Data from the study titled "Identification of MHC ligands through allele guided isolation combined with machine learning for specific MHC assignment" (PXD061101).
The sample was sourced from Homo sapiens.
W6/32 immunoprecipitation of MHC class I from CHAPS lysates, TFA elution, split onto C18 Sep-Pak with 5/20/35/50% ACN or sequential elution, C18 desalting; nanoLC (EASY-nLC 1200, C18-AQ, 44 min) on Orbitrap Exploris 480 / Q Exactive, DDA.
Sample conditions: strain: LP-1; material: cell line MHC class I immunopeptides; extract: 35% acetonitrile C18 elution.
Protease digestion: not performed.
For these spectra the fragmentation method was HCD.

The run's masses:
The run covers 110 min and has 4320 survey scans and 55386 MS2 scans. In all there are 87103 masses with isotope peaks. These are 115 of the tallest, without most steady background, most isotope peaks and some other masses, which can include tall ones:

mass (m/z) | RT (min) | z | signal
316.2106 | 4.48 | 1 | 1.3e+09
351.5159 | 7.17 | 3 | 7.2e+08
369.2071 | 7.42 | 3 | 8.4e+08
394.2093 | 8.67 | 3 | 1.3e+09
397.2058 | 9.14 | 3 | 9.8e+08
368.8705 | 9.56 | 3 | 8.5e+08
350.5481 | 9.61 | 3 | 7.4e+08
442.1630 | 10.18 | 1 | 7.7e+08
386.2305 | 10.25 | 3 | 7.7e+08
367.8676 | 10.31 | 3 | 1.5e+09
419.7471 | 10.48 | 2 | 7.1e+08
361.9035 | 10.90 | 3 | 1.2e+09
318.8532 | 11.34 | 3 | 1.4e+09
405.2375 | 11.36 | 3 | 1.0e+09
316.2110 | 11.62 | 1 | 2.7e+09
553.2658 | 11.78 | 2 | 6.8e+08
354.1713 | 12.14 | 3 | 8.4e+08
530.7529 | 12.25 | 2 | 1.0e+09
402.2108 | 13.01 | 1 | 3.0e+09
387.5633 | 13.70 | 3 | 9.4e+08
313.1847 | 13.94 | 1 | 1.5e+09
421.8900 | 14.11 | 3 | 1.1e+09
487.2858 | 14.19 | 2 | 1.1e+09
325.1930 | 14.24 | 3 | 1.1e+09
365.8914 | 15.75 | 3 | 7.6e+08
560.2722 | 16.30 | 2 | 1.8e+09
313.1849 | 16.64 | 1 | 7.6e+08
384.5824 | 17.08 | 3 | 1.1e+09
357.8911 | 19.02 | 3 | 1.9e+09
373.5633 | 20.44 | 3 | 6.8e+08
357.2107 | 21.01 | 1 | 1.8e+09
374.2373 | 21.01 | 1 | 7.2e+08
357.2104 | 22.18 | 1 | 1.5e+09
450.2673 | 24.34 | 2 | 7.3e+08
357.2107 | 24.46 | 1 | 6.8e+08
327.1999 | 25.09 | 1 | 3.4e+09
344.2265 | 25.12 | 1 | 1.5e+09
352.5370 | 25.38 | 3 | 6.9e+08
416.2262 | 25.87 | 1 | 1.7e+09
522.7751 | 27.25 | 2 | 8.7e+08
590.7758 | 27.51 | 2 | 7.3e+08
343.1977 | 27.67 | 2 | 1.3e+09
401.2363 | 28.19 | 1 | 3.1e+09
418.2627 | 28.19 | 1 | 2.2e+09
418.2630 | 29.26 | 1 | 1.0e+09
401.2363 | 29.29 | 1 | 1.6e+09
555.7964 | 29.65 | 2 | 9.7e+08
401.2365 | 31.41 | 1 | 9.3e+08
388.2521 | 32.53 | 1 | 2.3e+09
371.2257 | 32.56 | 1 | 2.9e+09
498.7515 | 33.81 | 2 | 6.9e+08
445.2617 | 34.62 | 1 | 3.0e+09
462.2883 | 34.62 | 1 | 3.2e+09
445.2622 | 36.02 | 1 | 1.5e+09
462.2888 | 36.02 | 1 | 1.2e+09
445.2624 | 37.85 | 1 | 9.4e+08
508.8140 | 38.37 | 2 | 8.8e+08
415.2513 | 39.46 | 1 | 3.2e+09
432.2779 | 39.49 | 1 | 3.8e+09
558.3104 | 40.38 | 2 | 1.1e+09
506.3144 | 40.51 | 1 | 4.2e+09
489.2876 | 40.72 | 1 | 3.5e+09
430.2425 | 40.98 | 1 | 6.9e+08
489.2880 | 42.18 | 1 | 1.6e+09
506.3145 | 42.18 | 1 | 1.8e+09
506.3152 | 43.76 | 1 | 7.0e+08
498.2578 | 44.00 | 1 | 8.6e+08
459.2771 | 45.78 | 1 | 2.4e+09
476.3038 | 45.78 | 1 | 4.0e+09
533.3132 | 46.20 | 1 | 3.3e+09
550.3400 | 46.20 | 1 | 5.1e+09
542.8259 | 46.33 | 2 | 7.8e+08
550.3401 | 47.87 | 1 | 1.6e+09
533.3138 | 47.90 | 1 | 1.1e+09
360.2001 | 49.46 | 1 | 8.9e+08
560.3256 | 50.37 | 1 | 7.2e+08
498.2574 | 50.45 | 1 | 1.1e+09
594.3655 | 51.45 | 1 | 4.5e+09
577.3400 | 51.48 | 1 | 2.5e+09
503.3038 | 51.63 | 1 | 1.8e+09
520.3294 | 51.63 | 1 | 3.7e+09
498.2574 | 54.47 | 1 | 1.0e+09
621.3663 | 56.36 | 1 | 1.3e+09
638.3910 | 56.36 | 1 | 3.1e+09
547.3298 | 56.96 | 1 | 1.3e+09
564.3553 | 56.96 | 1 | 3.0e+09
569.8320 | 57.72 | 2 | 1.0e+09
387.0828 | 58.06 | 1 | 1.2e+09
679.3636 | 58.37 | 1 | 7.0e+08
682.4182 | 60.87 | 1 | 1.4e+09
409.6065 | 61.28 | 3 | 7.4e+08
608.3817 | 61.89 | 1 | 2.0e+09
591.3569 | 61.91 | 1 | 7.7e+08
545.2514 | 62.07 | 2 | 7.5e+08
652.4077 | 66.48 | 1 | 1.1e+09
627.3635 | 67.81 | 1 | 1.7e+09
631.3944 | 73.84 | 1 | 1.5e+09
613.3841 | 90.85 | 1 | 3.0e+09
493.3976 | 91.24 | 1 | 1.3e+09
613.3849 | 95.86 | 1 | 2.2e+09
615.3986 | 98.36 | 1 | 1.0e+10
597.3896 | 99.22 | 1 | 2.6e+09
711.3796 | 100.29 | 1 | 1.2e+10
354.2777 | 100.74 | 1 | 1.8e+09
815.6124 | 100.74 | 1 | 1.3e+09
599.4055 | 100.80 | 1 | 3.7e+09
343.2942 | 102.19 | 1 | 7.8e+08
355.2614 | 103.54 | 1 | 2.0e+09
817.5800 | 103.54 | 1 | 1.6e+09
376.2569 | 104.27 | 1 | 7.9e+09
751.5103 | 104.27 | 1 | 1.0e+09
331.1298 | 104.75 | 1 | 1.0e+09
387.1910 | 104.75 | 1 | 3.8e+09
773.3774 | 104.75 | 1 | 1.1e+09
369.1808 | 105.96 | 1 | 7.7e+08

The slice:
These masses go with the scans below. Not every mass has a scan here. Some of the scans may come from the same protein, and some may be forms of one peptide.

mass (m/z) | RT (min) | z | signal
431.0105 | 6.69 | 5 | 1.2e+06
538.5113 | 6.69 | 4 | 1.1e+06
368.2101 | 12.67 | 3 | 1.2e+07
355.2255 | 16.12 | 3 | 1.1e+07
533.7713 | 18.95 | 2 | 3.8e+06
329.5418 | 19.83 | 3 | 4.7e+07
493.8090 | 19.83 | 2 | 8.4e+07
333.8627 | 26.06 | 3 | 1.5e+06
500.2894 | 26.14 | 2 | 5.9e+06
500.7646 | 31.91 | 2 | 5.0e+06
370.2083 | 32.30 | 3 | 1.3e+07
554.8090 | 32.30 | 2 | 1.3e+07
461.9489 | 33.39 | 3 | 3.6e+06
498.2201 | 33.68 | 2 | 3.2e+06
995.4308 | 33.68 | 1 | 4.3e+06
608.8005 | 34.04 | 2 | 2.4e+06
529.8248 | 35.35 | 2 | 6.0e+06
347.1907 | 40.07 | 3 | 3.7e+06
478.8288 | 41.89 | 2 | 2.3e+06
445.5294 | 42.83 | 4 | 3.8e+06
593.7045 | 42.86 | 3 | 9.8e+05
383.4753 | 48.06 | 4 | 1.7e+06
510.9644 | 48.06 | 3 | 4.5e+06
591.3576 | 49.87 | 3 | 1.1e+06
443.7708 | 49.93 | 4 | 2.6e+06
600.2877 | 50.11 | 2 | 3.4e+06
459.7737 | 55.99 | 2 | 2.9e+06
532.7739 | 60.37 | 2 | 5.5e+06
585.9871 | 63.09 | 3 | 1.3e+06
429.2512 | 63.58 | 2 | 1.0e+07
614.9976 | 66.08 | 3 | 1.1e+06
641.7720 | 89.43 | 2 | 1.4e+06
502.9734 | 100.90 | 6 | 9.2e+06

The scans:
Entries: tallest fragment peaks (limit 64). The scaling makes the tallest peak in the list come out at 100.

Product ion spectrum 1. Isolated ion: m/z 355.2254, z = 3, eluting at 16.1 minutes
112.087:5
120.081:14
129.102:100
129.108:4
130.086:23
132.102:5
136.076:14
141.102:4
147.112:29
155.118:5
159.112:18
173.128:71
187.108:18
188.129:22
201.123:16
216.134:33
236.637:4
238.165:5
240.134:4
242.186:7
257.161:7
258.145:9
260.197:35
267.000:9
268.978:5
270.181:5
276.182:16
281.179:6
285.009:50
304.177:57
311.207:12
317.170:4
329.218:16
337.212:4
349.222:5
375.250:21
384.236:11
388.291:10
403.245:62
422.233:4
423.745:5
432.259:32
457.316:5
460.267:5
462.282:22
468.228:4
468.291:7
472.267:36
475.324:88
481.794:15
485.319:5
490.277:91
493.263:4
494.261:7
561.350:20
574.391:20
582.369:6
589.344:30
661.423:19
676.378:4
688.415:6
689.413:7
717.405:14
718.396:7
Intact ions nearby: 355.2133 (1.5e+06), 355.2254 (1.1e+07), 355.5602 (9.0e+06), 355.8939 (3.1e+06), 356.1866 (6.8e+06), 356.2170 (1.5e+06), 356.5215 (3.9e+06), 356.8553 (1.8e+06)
Peak labels: y1 +K = 147.11; y2 +L = 260.20; y3 +K = 388.29; y4 +S = 475.32; y4^2 = 238.17; y5 +V = 574.39; y6 +S = 661.42; b2 +RF = 304.18; b3 +V = 403.25; b4 +S = 490.28; b5 +V = 589.34; b6 +S = 676.38; y1-H2O = 129.10; y1-NH3 = 130.09; y2-H2O = 242.19; y4-H2O = 457.32; b4-H2O = 472.27; b4-H2O^2 = 236.64; a2 = 276.18; a3 = 375.25; a4 = 462.28; a5 = 561.35; parent-H2O^3 = 349.22; internal VS-CO = 159.11; internal VS = 187.11; internal SK = 216.13; internal SKL-H2O = 311.21; internal SKL = 329.22; immonium R-NH3 = 112.09; immonium F = 120.08
Interpretation: RFVSVSKLK
Confidence in the match: 0.99

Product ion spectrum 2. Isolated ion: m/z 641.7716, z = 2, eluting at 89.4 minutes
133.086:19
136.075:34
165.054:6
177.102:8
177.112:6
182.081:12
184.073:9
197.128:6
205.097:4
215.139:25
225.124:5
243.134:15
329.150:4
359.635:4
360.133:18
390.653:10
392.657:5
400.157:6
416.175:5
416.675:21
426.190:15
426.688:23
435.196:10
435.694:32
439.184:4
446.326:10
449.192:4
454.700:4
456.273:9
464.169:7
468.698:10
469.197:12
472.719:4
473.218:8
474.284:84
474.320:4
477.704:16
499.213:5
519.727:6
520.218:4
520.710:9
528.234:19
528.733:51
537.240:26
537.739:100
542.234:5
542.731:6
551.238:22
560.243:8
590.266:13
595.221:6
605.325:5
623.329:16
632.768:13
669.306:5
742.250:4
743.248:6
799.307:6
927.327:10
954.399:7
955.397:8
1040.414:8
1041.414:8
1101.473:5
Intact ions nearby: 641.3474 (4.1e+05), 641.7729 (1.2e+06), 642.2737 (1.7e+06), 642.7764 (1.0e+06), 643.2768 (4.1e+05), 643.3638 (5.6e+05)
Peak labels: none
Interpretation: unidentified

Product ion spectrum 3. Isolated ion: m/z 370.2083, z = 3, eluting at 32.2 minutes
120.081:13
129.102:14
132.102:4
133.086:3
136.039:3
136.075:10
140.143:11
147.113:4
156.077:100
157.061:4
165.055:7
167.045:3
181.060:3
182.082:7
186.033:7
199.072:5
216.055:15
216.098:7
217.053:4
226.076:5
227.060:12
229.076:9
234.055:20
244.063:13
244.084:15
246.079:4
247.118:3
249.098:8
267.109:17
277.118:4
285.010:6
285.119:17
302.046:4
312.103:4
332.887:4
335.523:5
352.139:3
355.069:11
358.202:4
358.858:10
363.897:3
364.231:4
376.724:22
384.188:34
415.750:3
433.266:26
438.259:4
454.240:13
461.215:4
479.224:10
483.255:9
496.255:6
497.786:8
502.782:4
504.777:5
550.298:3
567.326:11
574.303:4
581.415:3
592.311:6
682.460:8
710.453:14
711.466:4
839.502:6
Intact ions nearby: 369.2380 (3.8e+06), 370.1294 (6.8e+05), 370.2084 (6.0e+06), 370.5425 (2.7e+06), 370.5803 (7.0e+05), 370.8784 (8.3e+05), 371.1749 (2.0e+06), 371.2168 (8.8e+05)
Peak labels: y1 +H = 156.08; y2 +E = 285.12; y3 +V = 384.19; y4 +V = 483.26; y6^2 +RI = 376.72; y7^2 +L = 433.27; y8^2 +E = 497.79; y2-H2O = 267.11; b4-NH3 = 496.26; a2 = 216.10
Interpretation: NELRIVVEH
Confidence in the match: 0.99

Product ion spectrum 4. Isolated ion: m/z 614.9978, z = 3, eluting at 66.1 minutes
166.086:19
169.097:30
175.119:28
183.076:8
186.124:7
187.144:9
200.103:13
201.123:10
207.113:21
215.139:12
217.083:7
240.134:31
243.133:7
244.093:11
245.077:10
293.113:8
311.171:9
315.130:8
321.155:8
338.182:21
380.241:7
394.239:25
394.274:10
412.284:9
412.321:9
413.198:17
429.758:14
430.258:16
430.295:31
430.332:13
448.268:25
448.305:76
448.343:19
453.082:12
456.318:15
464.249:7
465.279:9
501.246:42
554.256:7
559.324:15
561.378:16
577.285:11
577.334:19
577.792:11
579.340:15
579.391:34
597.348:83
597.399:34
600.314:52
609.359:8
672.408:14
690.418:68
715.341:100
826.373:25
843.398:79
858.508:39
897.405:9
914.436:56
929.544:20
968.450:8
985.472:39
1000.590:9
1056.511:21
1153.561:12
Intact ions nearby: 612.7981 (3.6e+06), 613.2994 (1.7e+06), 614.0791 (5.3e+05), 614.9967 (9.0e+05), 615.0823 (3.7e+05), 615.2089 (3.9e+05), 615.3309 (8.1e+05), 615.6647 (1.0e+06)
Peak labels: y1 +R = 175.12; y2 +Y = 338.18; y3 +Y = 501.25; y4 +V = 600.31; y5 +D = 715.34; y6 +Q = 843.40; y7 +A = 914.44; y8 +A = 985.47; y9 +A = 1056.51; y10 +P = 1153.56; y10^2 = 577.29; b4 = 464.25; b5 +I = 577.33; b6 +L = 690.42; b7^2 +P = 394.24; b8 +A = 858.51; b8^2 = 429.76; b9 +A = 929.54; b9^2 = 465.28; b10 +A = 1000.59; y2-NH3 = 321.16; y6-NH3 = 826.37; y6-H2O^2 = 413.20; y7-NH3 = 897.41; y8-NH3 = 968.45; b5-H2O = 559.32; b6-H2O = 672.41; a2 = 207.11; internal PA = 169.10; internal TI-CO = 187.14; internal AQ = 200.10; internal TI = 215.14; internal PAA = 240.13; internal QD = 244.09; internal PAAA = 311.17; internal AQD = 315.13; internal KTIL = 456.32; internal PAAAQD = 554.26; y10^2+i = 577.79
Interpretation: SFKTILPAAAQDVYYR
Confidence in the match: 0.99

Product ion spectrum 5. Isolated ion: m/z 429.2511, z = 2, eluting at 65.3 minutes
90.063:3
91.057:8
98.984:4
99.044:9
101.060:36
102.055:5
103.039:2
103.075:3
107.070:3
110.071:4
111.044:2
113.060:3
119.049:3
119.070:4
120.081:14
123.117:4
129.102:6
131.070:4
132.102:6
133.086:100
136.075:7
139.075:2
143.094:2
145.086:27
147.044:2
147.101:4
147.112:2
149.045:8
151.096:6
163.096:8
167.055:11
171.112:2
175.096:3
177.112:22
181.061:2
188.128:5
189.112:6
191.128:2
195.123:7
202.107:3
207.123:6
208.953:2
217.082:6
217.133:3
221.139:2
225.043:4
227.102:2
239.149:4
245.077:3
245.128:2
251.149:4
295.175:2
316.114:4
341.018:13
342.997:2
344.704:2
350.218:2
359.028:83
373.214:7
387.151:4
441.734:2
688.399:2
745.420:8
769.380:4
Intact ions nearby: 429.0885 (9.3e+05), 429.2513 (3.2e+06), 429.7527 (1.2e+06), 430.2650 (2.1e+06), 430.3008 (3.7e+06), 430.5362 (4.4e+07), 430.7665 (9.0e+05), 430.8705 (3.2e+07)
Peak labels: none
Interpretation: no confident match

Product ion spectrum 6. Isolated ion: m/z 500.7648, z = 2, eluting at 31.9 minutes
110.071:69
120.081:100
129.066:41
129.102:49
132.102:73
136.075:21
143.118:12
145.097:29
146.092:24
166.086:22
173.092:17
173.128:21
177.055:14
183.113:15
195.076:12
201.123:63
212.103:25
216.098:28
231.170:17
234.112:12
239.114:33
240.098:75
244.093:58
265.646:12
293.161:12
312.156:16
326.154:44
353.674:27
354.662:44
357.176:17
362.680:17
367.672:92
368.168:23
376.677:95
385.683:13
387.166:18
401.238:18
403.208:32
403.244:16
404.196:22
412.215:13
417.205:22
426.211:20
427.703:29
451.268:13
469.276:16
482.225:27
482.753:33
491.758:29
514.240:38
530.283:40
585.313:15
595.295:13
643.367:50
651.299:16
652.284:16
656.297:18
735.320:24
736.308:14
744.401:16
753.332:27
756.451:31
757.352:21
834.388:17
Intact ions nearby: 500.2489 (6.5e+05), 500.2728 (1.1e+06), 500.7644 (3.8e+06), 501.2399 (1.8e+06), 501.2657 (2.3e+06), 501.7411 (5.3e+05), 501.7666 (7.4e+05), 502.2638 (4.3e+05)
Peak labels: y1 +L = 132.10; y2 +V = 231.17; y4 +HT = 469.28; y6 +FQ = 744.40; b3 +QQF = 404.20; b6^2 +QHT = 385.68; y4-H2O = 451.27; b2-H2O = 239.11; b2-NH3 = 240.10; b3-NH3 = 387.17; b4-H2O = 514.24; b5-H2O = 651.30; b5-NH3 = 652.28; b5-H2O^2 = 326.15; b6-NH3 = 753.33; b6-H2O^2 = 376.68; b7-H2O^2 = 426.21; parent-H2O^2 = 491.76; immonium H = 110.07; immonium F = 120.08
Interpretation: QQFQHTVL
Confidence in the match: 0.99

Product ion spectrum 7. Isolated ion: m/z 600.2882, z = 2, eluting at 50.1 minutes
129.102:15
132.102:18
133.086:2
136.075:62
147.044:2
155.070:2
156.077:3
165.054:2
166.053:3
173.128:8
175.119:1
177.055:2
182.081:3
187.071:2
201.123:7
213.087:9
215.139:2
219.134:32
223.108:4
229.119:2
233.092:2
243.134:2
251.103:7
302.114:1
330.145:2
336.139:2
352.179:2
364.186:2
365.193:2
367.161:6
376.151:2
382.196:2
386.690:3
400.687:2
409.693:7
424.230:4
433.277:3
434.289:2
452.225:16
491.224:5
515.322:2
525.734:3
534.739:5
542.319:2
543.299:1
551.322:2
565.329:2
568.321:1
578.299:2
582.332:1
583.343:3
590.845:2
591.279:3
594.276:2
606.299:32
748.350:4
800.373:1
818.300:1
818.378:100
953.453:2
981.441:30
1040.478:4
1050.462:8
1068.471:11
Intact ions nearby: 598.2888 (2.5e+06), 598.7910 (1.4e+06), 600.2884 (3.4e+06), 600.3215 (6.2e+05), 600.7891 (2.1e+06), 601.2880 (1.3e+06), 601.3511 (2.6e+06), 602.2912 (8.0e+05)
Peak labels: y1 +L = 132.10; y2 +S = 219.13; y3 +Y = 382.20; y5 +PD = 594.28; y7 +PG = 748.35; b3 +[Gln->pyro-Glu]-QPR = 365.19; b4 +S = 452.23; b6 +PG = 606.30; b7^2 +P = 352.18; b8 +D = 818.38; b8^2 = 409.69; b9 +Y = 981.44; b9^2 = 491.22; b10 +S = 1068.47; b10^2 = 534.74; y2-H2O = 201.12; y3-H2O = 364.19; b8-H2O = 800.37; b8-H2O^2 = 400.69; b10-H2O = 1050.46; b10-H2O^2 = 525.73; a4 = 424.23; a9 = 953.45; a10 = 1040.48; parent-H2O^2 = 591.28; internal PD = 213.09; internal YS-CO = 223.11; internal YS-H2O = 233.09; internal YS = 251.10; internal PGPD = 367.16; internal PDY = 376.15; immonium Y = 136.08
Interpretation: [Gln->pyro-Glu]-QPRSPGPDYSL
Confidence in the match: 0.99

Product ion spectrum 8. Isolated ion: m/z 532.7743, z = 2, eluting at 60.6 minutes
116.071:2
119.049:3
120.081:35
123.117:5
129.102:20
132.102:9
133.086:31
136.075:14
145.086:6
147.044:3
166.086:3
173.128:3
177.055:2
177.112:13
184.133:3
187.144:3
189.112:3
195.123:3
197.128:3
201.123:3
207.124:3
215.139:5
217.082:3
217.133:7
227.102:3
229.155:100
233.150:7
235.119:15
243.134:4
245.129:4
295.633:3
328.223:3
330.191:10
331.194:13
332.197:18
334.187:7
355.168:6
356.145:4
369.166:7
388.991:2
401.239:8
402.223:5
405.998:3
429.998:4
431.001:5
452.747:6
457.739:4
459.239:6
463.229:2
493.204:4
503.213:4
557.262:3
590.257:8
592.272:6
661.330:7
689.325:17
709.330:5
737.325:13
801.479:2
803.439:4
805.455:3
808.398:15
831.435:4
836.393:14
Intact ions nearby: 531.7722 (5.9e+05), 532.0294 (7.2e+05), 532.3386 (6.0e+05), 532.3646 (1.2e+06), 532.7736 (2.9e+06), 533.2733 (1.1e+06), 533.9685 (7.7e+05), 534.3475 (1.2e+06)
Peak labels: y1 +L = 132.10; y2 +P = 229.16; y3 +V = 328.22; y8^2 = 459.24; b2 +FP = 245.13; b4 +EE = 503.21; b6 +PH = 737.33; b6^2 = 369.17; b7 +V = 836.39; a2 = 217.13; a6 = 709.33; a7 = 808.40; internal PHV = 334.19; internal PEE = 356.15; internal EPHV = 463.23; internal EEPH = 493.20; internal PEEPH = 590.26; internal PEEPHV = 689.33; immonium F = 120.08
Interpretation: FPEEPHVPL
Confidence in the match: 0.99

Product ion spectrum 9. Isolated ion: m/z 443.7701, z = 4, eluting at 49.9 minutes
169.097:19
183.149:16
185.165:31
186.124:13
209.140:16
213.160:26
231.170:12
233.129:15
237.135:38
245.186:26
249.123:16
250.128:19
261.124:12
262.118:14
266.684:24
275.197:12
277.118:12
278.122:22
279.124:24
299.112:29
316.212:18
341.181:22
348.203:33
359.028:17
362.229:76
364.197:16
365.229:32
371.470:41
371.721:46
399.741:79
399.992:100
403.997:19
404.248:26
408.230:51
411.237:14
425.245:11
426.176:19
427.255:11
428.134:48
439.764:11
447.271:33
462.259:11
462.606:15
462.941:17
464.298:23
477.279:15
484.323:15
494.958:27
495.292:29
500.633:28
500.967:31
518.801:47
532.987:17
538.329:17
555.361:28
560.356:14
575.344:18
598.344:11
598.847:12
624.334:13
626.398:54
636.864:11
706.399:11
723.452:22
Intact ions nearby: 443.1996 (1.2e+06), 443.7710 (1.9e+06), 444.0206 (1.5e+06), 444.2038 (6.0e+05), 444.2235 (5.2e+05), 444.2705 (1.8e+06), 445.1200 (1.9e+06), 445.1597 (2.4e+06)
Peak labels: y2 +LI = 245.19; y10^2 = 598.34; b3 +KVH = 365.23; b4 +V = 464.30; y6-NH3 = 626.40; b3-NH3 = 348.20; b4-NH3 = 447.27; b5-NH3 = 560.36; b7-NH3^2 = 411.24; b12-NH3^2 = 706.40; y10^2+i = 598.85
Interpretation: KVHVIFNYKGKNVLI
Confidence in the match: 0.90

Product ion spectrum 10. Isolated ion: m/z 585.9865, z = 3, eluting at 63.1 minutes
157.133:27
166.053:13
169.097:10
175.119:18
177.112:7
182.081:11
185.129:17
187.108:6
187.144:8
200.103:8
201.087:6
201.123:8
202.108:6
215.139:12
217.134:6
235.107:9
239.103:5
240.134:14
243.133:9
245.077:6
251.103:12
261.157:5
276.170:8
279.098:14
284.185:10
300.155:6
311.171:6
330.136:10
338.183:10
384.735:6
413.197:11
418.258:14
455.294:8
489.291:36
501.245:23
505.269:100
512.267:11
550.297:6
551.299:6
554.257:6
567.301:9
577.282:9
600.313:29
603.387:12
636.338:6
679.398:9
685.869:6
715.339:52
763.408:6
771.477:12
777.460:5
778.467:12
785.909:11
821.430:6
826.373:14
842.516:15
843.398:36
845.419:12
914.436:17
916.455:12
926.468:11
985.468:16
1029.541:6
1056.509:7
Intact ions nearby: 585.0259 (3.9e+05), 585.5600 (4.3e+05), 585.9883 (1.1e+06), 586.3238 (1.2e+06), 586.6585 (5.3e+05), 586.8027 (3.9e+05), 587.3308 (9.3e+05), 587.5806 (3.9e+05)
Compared with scan 4, this peptide measures about 87.03 Da lighter. Recurring here: that scan's y3, y4, y5, y6, y7, y8, y9 and y10^2. Moved by the same mass: scan 4's b6 to 603.39 (b5 here), b8 to 771.48 (b7 here), b9 to 842.52 (b8 here).
Peak labels: y1 +R = 175.12; y2 +Y = 338.18; y3 +Y = 501.25; y4 +V = 600.31; y5 +D = 715.34; y6 +Q = 843.40; y7 +A = 914.44; y8 +A = 985.47; y9 +A = 1056.51; y10^2 +P = 577.28; b2 +FK = 276.17; b5 +TIL = 603.39; b7 +PA = 771.48; b8 +A = 842.52; y6-NH3 = 826.37; y6-H2O^2 = 413.20; internal PAA = 240.13; internal PAAA = 311.17; internal PAAAQD = 554.26
Interpretation: FKTILPAAAQDVYYR
Confidence in the match: 0.99

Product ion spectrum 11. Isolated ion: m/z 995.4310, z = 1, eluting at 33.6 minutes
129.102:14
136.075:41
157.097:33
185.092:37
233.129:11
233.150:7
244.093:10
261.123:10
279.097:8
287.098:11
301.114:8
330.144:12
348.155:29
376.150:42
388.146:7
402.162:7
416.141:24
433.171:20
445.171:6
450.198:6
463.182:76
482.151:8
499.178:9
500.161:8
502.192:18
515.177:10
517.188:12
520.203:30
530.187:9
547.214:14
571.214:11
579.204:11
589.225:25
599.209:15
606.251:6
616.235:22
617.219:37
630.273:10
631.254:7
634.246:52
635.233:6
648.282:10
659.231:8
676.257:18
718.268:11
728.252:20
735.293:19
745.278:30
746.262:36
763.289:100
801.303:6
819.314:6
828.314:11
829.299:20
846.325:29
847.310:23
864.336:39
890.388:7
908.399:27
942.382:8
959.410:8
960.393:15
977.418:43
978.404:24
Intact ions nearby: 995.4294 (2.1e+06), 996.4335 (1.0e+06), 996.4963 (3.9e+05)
Peak labels: y2 +TL = 233.15; y6 = 648.28; y8 +PY = 908.40; b2 +SP = 185.09; b3 +Y = 348.16; b4 +D = 463.18; b5 +G = 520.20; b6 +N = 634.25; b7 +E = 763.29; b8 +T = 864.34; y6-H2O = 630.27; y6-NH3 = 631.25; y8-H2O = 890.39; b4-H2O = 445.17; b5-H2O = 502.19; b6-H2O = 616.24; b6-NH3 = 617.22; b7-H2O = 745.28; b7-NH3 = 746.26; b8-H2O = 846.33; b8-NH3 = 847.31; a2 = 157.10; a6 = 606.25; a7 = 735.29; parent-H2O = 977.42; parent-NH3 = 978.40; internal PY-CO = 233.13; internal NE = 244.09; internal PY = 261.12; internal YD = 279.10; internal DGN = 287.10; internal GNE = 301.11; internal PYD = 376.15; internal GNET = 402.16; internal DGNE = 416.14; internal PYDG = 433.17; internal PYDGN = 547.21; internal PYDGNE = 676.26; immonium Y = 136.08
Interpretation: SPYDGNETL
Confidence in the match: 0.99

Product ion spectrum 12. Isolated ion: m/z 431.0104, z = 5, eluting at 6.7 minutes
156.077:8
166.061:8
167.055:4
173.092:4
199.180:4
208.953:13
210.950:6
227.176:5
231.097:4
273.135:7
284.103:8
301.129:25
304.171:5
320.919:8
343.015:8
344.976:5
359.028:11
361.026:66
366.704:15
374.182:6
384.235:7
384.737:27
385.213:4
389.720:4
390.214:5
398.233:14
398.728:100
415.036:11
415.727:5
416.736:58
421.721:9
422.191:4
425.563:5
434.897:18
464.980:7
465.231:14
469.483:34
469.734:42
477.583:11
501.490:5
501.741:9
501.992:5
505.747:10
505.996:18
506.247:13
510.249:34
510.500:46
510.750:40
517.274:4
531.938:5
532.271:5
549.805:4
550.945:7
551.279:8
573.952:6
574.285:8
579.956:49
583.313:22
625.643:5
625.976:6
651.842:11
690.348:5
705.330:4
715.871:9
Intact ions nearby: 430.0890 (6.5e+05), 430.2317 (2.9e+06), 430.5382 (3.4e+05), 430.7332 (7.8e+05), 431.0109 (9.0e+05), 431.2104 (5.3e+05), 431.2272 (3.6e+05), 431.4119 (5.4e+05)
Peak labels: y2 +PD = 231.10; y11^2 = 583.31; y12^2 +H = 651.84; y12^3 = 434.90; y14^2 +GA = 715.87; y14^3 = 477.58; y15^3 +Y = 531.94; y16^3 +G = 550.95; y17^3 +S = 579.96; y18^3 +H = 625.64; y15^3+i = 532.27; y16^3+i = 551.28; y18^3+i = 625.98
Interpretation: [Acetyl]-AYHSGYGAHGSKHRARAAPD
Confidence in the match: 0.90

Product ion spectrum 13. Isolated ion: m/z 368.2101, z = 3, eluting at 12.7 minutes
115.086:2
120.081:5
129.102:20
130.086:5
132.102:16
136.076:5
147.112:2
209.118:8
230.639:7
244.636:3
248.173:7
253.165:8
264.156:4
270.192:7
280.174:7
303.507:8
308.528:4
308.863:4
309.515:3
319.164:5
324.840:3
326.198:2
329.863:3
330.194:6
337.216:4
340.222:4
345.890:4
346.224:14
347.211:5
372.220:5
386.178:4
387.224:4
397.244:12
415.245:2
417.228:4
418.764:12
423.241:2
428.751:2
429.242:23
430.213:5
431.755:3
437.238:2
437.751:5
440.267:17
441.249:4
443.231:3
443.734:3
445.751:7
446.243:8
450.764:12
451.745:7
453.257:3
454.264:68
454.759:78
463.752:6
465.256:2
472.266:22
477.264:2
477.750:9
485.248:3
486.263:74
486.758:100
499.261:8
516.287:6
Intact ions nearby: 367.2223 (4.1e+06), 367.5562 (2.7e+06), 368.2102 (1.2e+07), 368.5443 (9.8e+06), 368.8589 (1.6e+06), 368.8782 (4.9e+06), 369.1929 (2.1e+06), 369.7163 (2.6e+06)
Peak labels: y1 +L = 132.10; y4 +RNN = 516.29; b2 +LR = 270.19; b3 +M[Oxidation] = 417.23; b3^2 = 209.12; b4^2 +A = 244.64; b6^2 +VR = 372.22; b7^2 +N = 429.24; b8^2 +N = 486.26; y4-NH3 = 499.26; y8-NH3^2 = 486.76; b2-NH3 = 253.17; b8-NH3^2 = 477.75
Interpretation: LRM[Oxidation]AVRNNL
Confidence in the match: 0.99

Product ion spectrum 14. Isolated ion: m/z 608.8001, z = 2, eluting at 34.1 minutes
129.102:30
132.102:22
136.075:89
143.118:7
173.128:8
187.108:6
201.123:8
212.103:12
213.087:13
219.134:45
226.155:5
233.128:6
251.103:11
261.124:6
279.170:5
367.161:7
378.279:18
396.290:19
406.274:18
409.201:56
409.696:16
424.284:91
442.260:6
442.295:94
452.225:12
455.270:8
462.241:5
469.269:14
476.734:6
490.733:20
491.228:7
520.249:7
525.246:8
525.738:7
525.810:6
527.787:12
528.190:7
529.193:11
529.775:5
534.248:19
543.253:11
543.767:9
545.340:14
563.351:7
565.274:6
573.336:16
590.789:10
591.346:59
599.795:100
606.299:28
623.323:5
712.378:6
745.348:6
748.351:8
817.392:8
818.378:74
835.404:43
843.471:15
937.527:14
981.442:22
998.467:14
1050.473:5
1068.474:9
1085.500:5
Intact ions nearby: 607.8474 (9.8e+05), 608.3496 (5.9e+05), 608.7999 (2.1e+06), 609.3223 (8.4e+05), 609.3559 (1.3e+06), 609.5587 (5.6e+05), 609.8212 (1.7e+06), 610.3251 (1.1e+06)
Relative to scan 7, the neutral mass is about 17.02 Da heavier. The peaks in common include that scan's y1, y2 and y7. Shifted by that mass, divided by the ion's charge: scan 7's b6 to 623.32, b8 to 835.40, b9 to 998.47, b10 to 1085.50, b10^2 to 543.25.
Peak labels: y1 +L = 132.10; y2 +S = 219.13; y7 = 748.35; b6 = 623.32; b8 +PD = 835.40; b9 +Y = 998.47; b10 +S = 1085.50; b10^2 = 543.25; y2-H2O = 201.12; b4-NH3 = 452.23; b6-NH3 = 606.30; b8-H2O = 817.39; b8-NH3 = 818.38; b8-H2O^2 = 409.20; b8-NH3^2 = 409.70; b9-NH3 = 981.44; b9-H2O^2 = 490.73; b9-NH3^2 = 491.23; b10-NH3 = 1068.47; b10-H2O^2 = 534.25; parent-H2O^2 = 599.80; internal PD = 213.09; internal YS = 251.10; internal PGPD = 367.16; immonium Y = 136.08
Interpretation: QPRSPGPDYSL
Confidence in the match: 0.99

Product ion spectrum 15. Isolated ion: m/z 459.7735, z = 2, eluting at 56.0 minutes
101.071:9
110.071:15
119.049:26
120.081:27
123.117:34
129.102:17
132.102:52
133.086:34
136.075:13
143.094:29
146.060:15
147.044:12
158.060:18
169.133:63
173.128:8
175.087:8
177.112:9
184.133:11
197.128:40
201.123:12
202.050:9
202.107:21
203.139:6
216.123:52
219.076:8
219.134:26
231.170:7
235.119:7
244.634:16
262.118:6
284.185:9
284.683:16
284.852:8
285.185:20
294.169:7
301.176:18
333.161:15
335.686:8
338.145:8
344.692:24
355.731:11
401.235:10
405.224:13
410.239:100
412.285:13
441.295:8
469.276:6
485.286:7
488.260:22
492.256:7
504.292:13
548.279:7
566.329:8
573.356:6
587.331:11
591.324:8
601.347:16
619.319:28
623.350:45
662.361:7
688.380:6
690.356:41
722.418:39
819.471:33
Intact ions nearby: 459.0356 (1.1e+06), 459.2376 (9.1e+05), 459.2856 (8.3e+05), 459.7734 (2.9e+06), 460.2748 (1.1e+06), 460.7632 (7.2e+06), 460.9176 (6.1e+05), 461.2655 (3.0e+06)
Peak labels: y1 +L = 132.10; y2 +S = 219.13; y4 +HL = 469.28; y5 +P = 566.33; y6 +G = 623.35; y7 +V = 722.42; y8 +P = 819.47; y8^2 = 410.24; b2 +VP = 197.13; b6 = 587.33; b6^2 = 294.17; y2-H2O = 201.12; y8-H2O^2 = 401.24; a2 = 169.13; internal GPHL = 405.22; internal PVGPH = 488.26; internal PVGPHL = 601.35; immonium H = 110.07
Interpretation: VPVGPHLSL
Confidence in the match: 0.99

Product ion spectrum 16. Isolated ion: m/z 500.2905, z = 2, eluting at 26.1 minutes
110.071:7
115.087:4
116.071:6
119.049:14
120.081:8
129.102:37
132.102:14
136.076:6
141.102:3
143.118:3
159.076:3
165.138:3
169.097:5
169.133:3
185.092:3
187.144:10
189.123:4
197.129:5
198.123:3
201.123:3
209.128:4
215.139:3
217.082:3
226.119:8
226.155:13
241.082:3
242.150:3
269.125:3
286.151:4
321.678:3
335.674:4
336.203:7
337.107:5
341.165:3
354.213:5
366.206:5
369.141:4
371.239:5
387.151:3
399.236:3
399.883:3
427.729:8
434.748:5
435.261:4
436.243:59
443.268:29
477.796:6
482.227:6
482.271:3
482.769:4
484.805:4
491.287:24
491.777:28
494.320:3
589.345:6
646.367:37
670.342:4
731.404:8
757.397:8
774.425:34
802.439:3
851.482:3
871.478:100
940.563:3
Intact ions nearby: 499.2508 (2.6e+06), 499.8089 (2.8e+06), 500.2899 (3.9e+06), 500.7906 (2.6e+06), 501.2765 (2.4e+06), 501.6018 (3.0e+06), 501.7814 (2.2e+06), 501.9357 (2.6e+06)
Peak labels: y1 +L = 132.10; y5 = 589.35; y6 +G = 646.37; y7 +Q = 774.43; y8 +P = 871.48; y8^2 = 436.24; b2 +KP = 226.16; b3 +Q = 354.21; y7-NH3 = 757.40; y8-NH3^2 = 427.73; b2-NH3 = 209.13; b3-H2O = 336.20; parent-H2O^2 = 491.29; parent-NH3^2 = 491.78; internal PQ-CO = 198.12; internal PQ = 226.12; immonium F = 120.08
Interpretation: KPQGPRGFL
Confidence in the match: 0.99

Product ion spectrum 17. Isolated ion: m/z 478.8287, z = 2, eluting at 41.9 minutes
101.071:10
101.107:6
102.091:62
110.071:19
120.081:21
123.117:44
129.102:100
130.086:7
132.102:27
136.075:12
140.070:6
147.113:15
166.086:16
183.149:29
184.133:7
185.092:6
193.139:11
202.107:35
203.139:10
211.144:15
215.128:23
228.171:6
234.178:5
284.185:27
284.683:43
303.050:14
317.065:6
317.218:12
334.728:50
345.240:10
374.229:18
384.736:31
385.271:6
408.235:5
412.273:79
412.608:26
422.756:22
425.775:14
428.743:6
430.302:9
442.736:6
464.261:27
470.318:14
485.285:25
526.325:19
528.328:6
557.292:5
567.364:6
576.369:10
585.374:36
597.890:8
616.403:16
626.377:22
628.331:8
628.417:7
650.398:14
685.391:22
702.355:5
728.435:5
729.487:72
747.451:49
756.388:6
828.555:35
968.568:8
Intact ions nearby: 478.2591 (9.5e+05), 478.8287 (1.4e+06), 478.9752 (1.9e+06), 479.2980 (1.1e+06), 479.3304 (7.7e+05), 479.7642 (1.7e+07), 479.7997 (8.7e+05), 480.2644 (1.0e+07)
Peak labels: y1 +K = 147.11; y3 +GL = 317.22; y4 +I = 430.30; y6 +SV = 616.40; y7 +L = 729.49; y8 +V = 828.56; b2 +KV = 228.17; y1-H2O = 129.10; y1-NH3 = 130.09; b2-NH3 = 211.14; a1 = 101.11; parent-NH3^2 = 470.32
Interpretation: KVLSVIGLK
Confidence in the match: 0.99

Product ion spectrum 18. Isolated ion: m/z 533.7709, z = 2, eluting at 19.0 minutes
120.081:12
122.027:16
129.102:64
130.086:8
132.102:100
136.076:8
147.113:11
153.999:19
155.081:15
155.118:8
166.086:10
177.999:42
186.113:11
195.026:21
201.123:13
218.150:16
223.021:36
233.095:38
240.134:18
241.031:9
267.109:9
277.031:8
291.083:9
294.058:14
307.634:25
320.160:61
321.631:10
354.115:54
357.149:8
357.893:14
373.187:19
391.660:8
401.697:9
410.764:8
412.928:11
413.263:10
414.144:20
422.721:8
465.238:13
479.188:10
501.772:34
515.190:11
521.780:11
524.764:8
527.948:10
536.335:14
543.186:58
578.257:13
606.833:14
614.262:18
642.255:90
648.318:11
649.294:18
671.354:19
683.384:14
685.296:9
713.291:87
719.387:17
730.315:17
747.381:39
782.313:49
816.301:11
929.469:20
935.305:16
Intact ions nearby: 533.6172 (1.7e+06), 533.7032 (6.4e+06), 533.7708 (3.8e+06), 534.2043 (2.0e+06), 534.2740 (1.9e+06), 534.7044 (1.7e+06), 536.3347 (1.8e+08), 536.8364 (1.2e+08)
Peak labels: y1 +F = 166.09; y3 +PG = 320.16; b5 = 648.32; b6 +V = 747.38; b7^2 +P = 422.72; b6-CH4SO = 683.38; a6 = 719.39; parent-CH4SO^2 = 501.77; parent-H2O^2 = 524.76; immonium F = 120.08
Interpretation: M[Oxidation]TKRDVPGF
Confidence in the match: 0.90

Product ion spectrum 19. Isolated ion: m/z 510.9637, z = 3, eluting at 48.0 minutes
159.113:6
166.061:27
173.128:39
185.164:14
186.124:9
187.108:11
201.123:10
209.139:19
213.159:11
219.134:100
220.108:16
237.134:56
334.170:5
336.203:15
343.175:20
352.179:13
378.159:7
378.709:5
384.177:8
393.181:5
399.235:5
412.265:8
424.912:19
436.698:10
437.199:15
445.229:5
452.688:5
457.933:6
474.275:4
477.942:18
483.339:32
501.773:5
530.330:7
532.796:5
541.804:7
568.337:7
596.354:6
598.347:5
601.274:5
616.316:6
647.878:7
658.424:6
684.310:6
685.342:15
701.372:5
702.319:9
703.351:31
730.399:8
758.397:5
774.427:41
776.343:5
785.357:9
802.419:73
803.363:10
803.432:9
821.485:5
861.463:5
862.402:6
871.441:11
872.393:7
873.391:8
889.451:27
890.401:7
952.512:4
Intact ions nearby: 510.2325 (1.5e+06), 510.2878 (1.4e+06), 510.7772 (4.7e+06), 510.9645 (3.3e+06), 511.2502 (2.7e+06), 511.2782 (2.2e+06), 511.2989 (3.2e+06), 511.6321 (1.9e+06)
Peak labels: y5 = 530.33; y6 +K = 658.42; y7 +Y = 821.49; y9^2 +FN = 541.80; y10^2 +I = 598.35; y10^3 = 399.24; y11^2 +V = 647.88; y12^3 +H = 477.94; b2 +VH = 237.13; b3 +V = 336.20; b5 +IF = 596.35; y2-H2O = 213.16; a2 = 209.14
Interpretation: VHVIFNYKGKNVL
Confidence in the match: 0.90

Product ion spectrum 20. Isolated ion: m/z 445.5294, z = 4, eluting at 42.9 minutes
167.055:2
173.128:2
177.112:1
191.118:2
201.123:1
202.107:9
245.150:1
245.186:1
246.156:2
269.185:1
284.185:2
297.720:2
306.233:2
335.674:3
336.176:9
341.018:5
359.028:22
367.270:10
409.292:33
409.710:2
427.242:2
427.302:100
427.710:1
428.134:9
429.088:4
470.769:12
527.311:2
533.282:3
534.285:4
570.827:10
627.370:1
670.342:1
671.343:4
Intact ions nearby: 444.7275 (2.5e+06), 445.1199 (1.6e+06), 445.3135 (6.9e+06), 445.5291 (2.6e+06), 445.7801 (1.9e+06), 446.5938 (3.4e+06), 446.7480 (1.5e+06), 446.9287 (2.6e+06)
Peak labels: y2 +AR = 246.16; y8^2 = 470.77; y9^2 +I = 527.31; y10^2 +S = 570.83; y11^2 +I = 627.37; b4 = 427.30; b4-H2O = 409.29; internal IS-CO = 173.13; internal IS = 201.12
Interpretation: KIKGVISIPRLQAEAR
Confidence in the match: 0.90

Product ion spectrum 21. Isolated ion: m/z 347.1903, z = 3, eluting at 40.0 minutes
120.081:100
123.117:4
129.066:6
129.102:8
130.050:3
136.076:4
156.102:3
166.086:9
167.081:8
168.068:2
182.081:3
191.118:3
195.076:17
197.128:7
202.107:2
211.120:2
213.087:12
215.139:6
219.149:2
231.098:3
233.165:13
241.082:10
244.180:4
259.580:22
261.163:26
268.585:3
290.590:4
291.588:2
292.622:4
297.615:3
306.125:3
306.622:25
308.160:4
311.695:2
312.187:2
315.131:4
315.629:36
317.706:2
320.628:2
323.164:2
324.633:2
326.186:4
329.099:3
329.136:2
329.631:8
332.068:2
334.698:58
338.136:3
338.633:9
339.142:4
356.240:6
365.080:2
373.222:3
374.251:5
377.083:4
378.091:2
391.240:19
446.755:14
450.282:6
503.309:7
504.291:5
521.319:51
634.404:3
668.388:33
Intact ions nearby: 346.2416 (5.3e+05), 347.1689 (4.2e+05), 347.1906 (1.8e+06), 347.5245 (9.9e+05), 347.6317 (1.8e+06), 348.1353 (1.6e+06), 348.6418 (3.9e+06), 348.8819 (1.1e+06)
Peak labels: y1 +F = 166.09; y3 +RK = 450.28; y4 +A = 521.32; y4^2 = 261.16; y5 +F = 668.39; y5^2 = 334.70; y6^2 +L = 391.24; y4-H2O = 503.31; y4-NH3 = 504.29; y5-NH3^2 = 326.19; y7-H2O^2 = 446.76; b2-H2O = 241.08; a2 = 231.10; internal ARK = 356.24; immonium F = 120.08
Interpretation: EELFARKF
Confidence in the match: 0.99

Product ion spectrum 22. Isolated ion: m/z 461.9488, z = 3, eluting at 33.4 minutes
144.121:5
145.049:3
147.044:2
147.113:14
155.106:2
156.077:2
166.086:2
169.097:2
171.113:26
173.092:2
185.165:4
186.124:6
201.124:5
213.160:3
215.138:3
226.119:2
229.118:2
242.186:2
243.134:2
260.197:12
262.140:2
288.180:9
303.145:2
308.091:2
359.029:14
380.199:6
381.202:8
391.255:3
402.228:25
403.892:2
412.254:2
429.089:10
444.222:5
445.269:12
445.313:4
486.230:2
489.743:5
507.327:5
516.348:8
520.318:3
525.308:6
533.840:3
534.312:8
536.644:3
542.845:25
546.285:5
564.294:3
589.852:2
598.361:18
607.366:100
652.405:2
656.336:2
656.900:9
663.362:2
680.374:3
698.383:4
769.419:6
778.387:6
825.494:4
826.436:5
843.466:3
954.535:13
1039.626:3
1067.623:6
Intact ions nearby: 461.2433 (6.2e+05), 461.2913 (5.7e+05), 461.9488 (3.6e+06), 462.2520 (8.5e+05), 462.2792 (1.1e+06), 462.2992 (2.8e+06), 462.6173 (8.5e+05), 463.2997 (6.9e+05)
Peak labels: y1 +K = 147.11; y2 +L = 260.20; y4 +GK = 445.31; y5 +A = 516.35; y9^2 = 507.33; y10^2 +A = 542.85; y11^2 +E = 607.37; y12^2 +V = 656.90; b2 +AV = 171.11; b6 = 656.34; b7 +L = 769.42; y2-H2O = 242.19; y10-H2O^2 = 533.84; y11-H2O^2 = 598.36; internal LV-CO = 185.17; internal GK = 186.12; internal VE-CO = 201.12; internal LV = 213.16; internal VE = 229.12; internal EAER = 486.23
Interpretation: AVEAERLVAGKLK
Confidence in the match: 0.99

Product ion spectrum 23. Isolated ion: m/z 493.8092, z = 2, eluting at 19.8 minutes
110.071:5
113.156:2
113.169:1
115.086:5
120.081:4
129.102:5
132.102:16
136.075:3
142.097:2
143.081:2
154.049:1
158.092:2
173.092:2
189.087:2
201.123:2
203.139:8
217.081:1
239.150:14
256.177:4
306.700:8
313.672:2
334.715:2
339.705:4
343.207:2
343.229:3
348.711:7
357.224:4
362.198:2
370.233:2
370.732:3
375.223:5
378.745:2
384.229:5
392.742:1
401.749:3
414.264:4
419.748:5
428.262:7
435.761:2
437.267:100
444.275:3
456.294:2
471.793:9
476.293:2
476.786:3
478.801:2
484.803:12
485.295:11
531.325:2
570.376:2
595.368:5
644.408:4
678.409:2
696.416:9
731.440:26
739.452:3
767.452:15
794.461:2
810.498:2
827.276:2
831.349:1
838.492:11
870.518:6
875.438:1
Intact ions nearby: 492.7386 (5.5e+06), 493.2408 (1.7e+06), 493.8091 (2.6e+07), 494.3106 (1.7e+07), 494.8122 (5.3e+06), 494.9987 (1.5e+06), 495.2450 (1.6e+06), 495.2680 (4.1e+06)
Peak labels: y1 +L = 132.10; y2 +A = 203.14; y4 +TA = 375.22; y5 +R = 531.33; y6 +L = 644.41; y7 +S = 731.44; y8^2 +R = 444.28; b2 +VR = 256.18; b3 +S = 343.21; b4 +L = 456.29; b5^2 +R = 306.70; b6^2 +T = 357.22; b7^2 +A = 392.74; b8^2 +A = 428.26; y8-NH3 = 870.52; y8-NH3^2 = 435.76; b2-NH3 = 239.15; b5-NH3 = 595.37; b6-NH3 = 696.42; b6-NH3^2 = 348.71; b7-NH3 = 767.45; b7-NH3^2 = 384.23; b8-NH3 = 838.49; b8-NH3^2 = 419.75; parent-H2O^2 = 484.80; parent-NH3^2 = 485.30; internal AA-CO = 115.09; internal AA = 143.08; internal TA = 173.09; internal SL = 201.12
Interpretation: VRSLRTAAL
Confidence in the match: 0.99

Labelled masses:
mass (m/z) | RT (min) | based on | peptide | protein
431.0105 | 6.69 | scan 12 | [Acetyl]-AYHSGYGAHGSKHRARAAPD | YIF1A
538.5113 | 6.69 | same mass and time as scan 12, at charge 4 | [Acetyl]-AYHSGYGAHGSKHRARAAPD | YIF1A
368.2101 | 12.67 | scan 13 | LRM[Oxidation]AVRNNL | CLTC
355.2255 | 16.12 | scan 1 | RFVSVSKLK | YIF1A
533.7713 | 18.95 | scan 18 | M[Oxidation]TKRDVPGF | QTRT1
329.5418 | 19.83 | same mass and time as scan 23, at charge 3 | VRSLRTAAL | YIF1A
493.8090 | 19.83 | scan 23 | VRSLRTAAL | YIF1A
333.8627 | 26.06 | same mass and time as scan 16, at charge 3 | KPQGPRGFL | ALG8
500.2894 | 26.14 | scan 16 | KPQGPRGFL | ALG8
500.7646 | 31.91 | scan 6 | QQFQHTVL | ALG8
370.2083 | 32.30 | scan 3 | NELRIVVEH | TMEM33
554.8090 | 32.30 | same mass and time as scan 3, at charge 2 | NELRIVVEH | TMEM33
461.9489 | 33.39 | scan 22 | AVEAERLVAGKLK | RPN1
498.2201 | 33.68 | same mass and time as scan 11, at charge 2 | SPYDGNETL | QTRT1
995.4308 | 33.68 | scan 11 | SPYDGNETL | QTRT1
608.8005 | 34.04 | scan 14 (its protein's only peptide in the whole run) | QPRSPGPDYSL | GFI1 (rests on one peptide)
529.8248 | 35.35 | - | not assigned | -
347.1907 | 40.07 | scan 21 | EELFARKF | CLTC
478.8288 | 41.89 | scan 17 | KVLSVIGLK | ALG8
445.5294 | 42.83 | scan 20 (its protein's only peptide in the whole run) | KIKGVISIPRLQAEAR | APOB (rests on one peptide)
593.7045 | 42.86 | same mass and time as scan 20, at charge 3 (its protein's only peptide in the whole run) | KIKGVISIPRLQAEAR | APOB (rests on one peptide)
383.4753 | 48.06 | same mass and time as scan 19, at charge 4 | VHVIFNYKGKNVL | CALR
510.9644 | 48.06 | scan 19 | VHVIFNYKGKNVL | CALR
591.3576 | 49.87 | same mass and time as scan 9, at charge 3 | KVHVIFNYKGKNVLI | CALR
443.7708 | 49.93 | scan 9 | KVHVIFNYKGKNVLI | CALR
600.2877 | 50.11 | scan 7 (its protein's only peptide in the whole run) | [Gln->pyro-Glu]-QPRSPGPDYSL | GFI1 (rests on one peptide)
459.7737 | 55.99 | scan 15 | VPVGPHLSL | SIN3A
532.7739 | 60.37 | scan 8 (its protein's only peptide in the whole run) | FPEEPHVPL | NT5C (rests on one peptide)
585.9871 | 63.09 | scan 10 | FKTILPAAAQDVYYR | RPN1
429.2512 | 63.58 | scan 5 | not assigned | -
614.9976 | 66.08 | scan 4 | SFKTILPAAAQDVYYR | RPN1
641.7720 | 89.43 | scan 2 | not assigned | -
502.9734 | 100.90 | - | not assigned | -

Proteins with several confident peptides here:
- Scans 1, 12 and 23: 3 peptides of Protein YIF1A (YIF1A, O95070). These scans cover residues 2-21, 84-92 and 246-254 of its 293 residues.
- Scans 4, 10 and 22: 3 peptides of Dolichyl-diphosphooligosaccharide--protein glycosyltransferase subunit 1 (RPN1, P04843). These scans cover residues 279-294 and 566-578 of its 607 residues.
- Scans 6, 16 and 17: 3 peptides of Dolichyl pyrophosphate Glc1Man9GlcNAc2 alpha-1,3-glucosyltransferase (ALG8, Q9BVK2). These scans cover residues 294-302, 322-329 and 355-363 of its 526 residues.
- Scans 9 and 19: 2 peptides of Calreticulin (CALR, P27797). These scans cover residues 143-157 of its 417 residues.
- Scans 11 and 18: 2 peptides of Queuine tRNA-ribosyltransferase catalytic subunit 1 (QTRT1, Q9BXR0). These scans cover residues 129-137 and 217-225 of its 403 residues.
- Scans 13 and 21: 2 peptides of Clathrin heavy chain 1 (CLTC, Q00610). These scans cover residues 349-357 and 361-368 of its 1675 residues.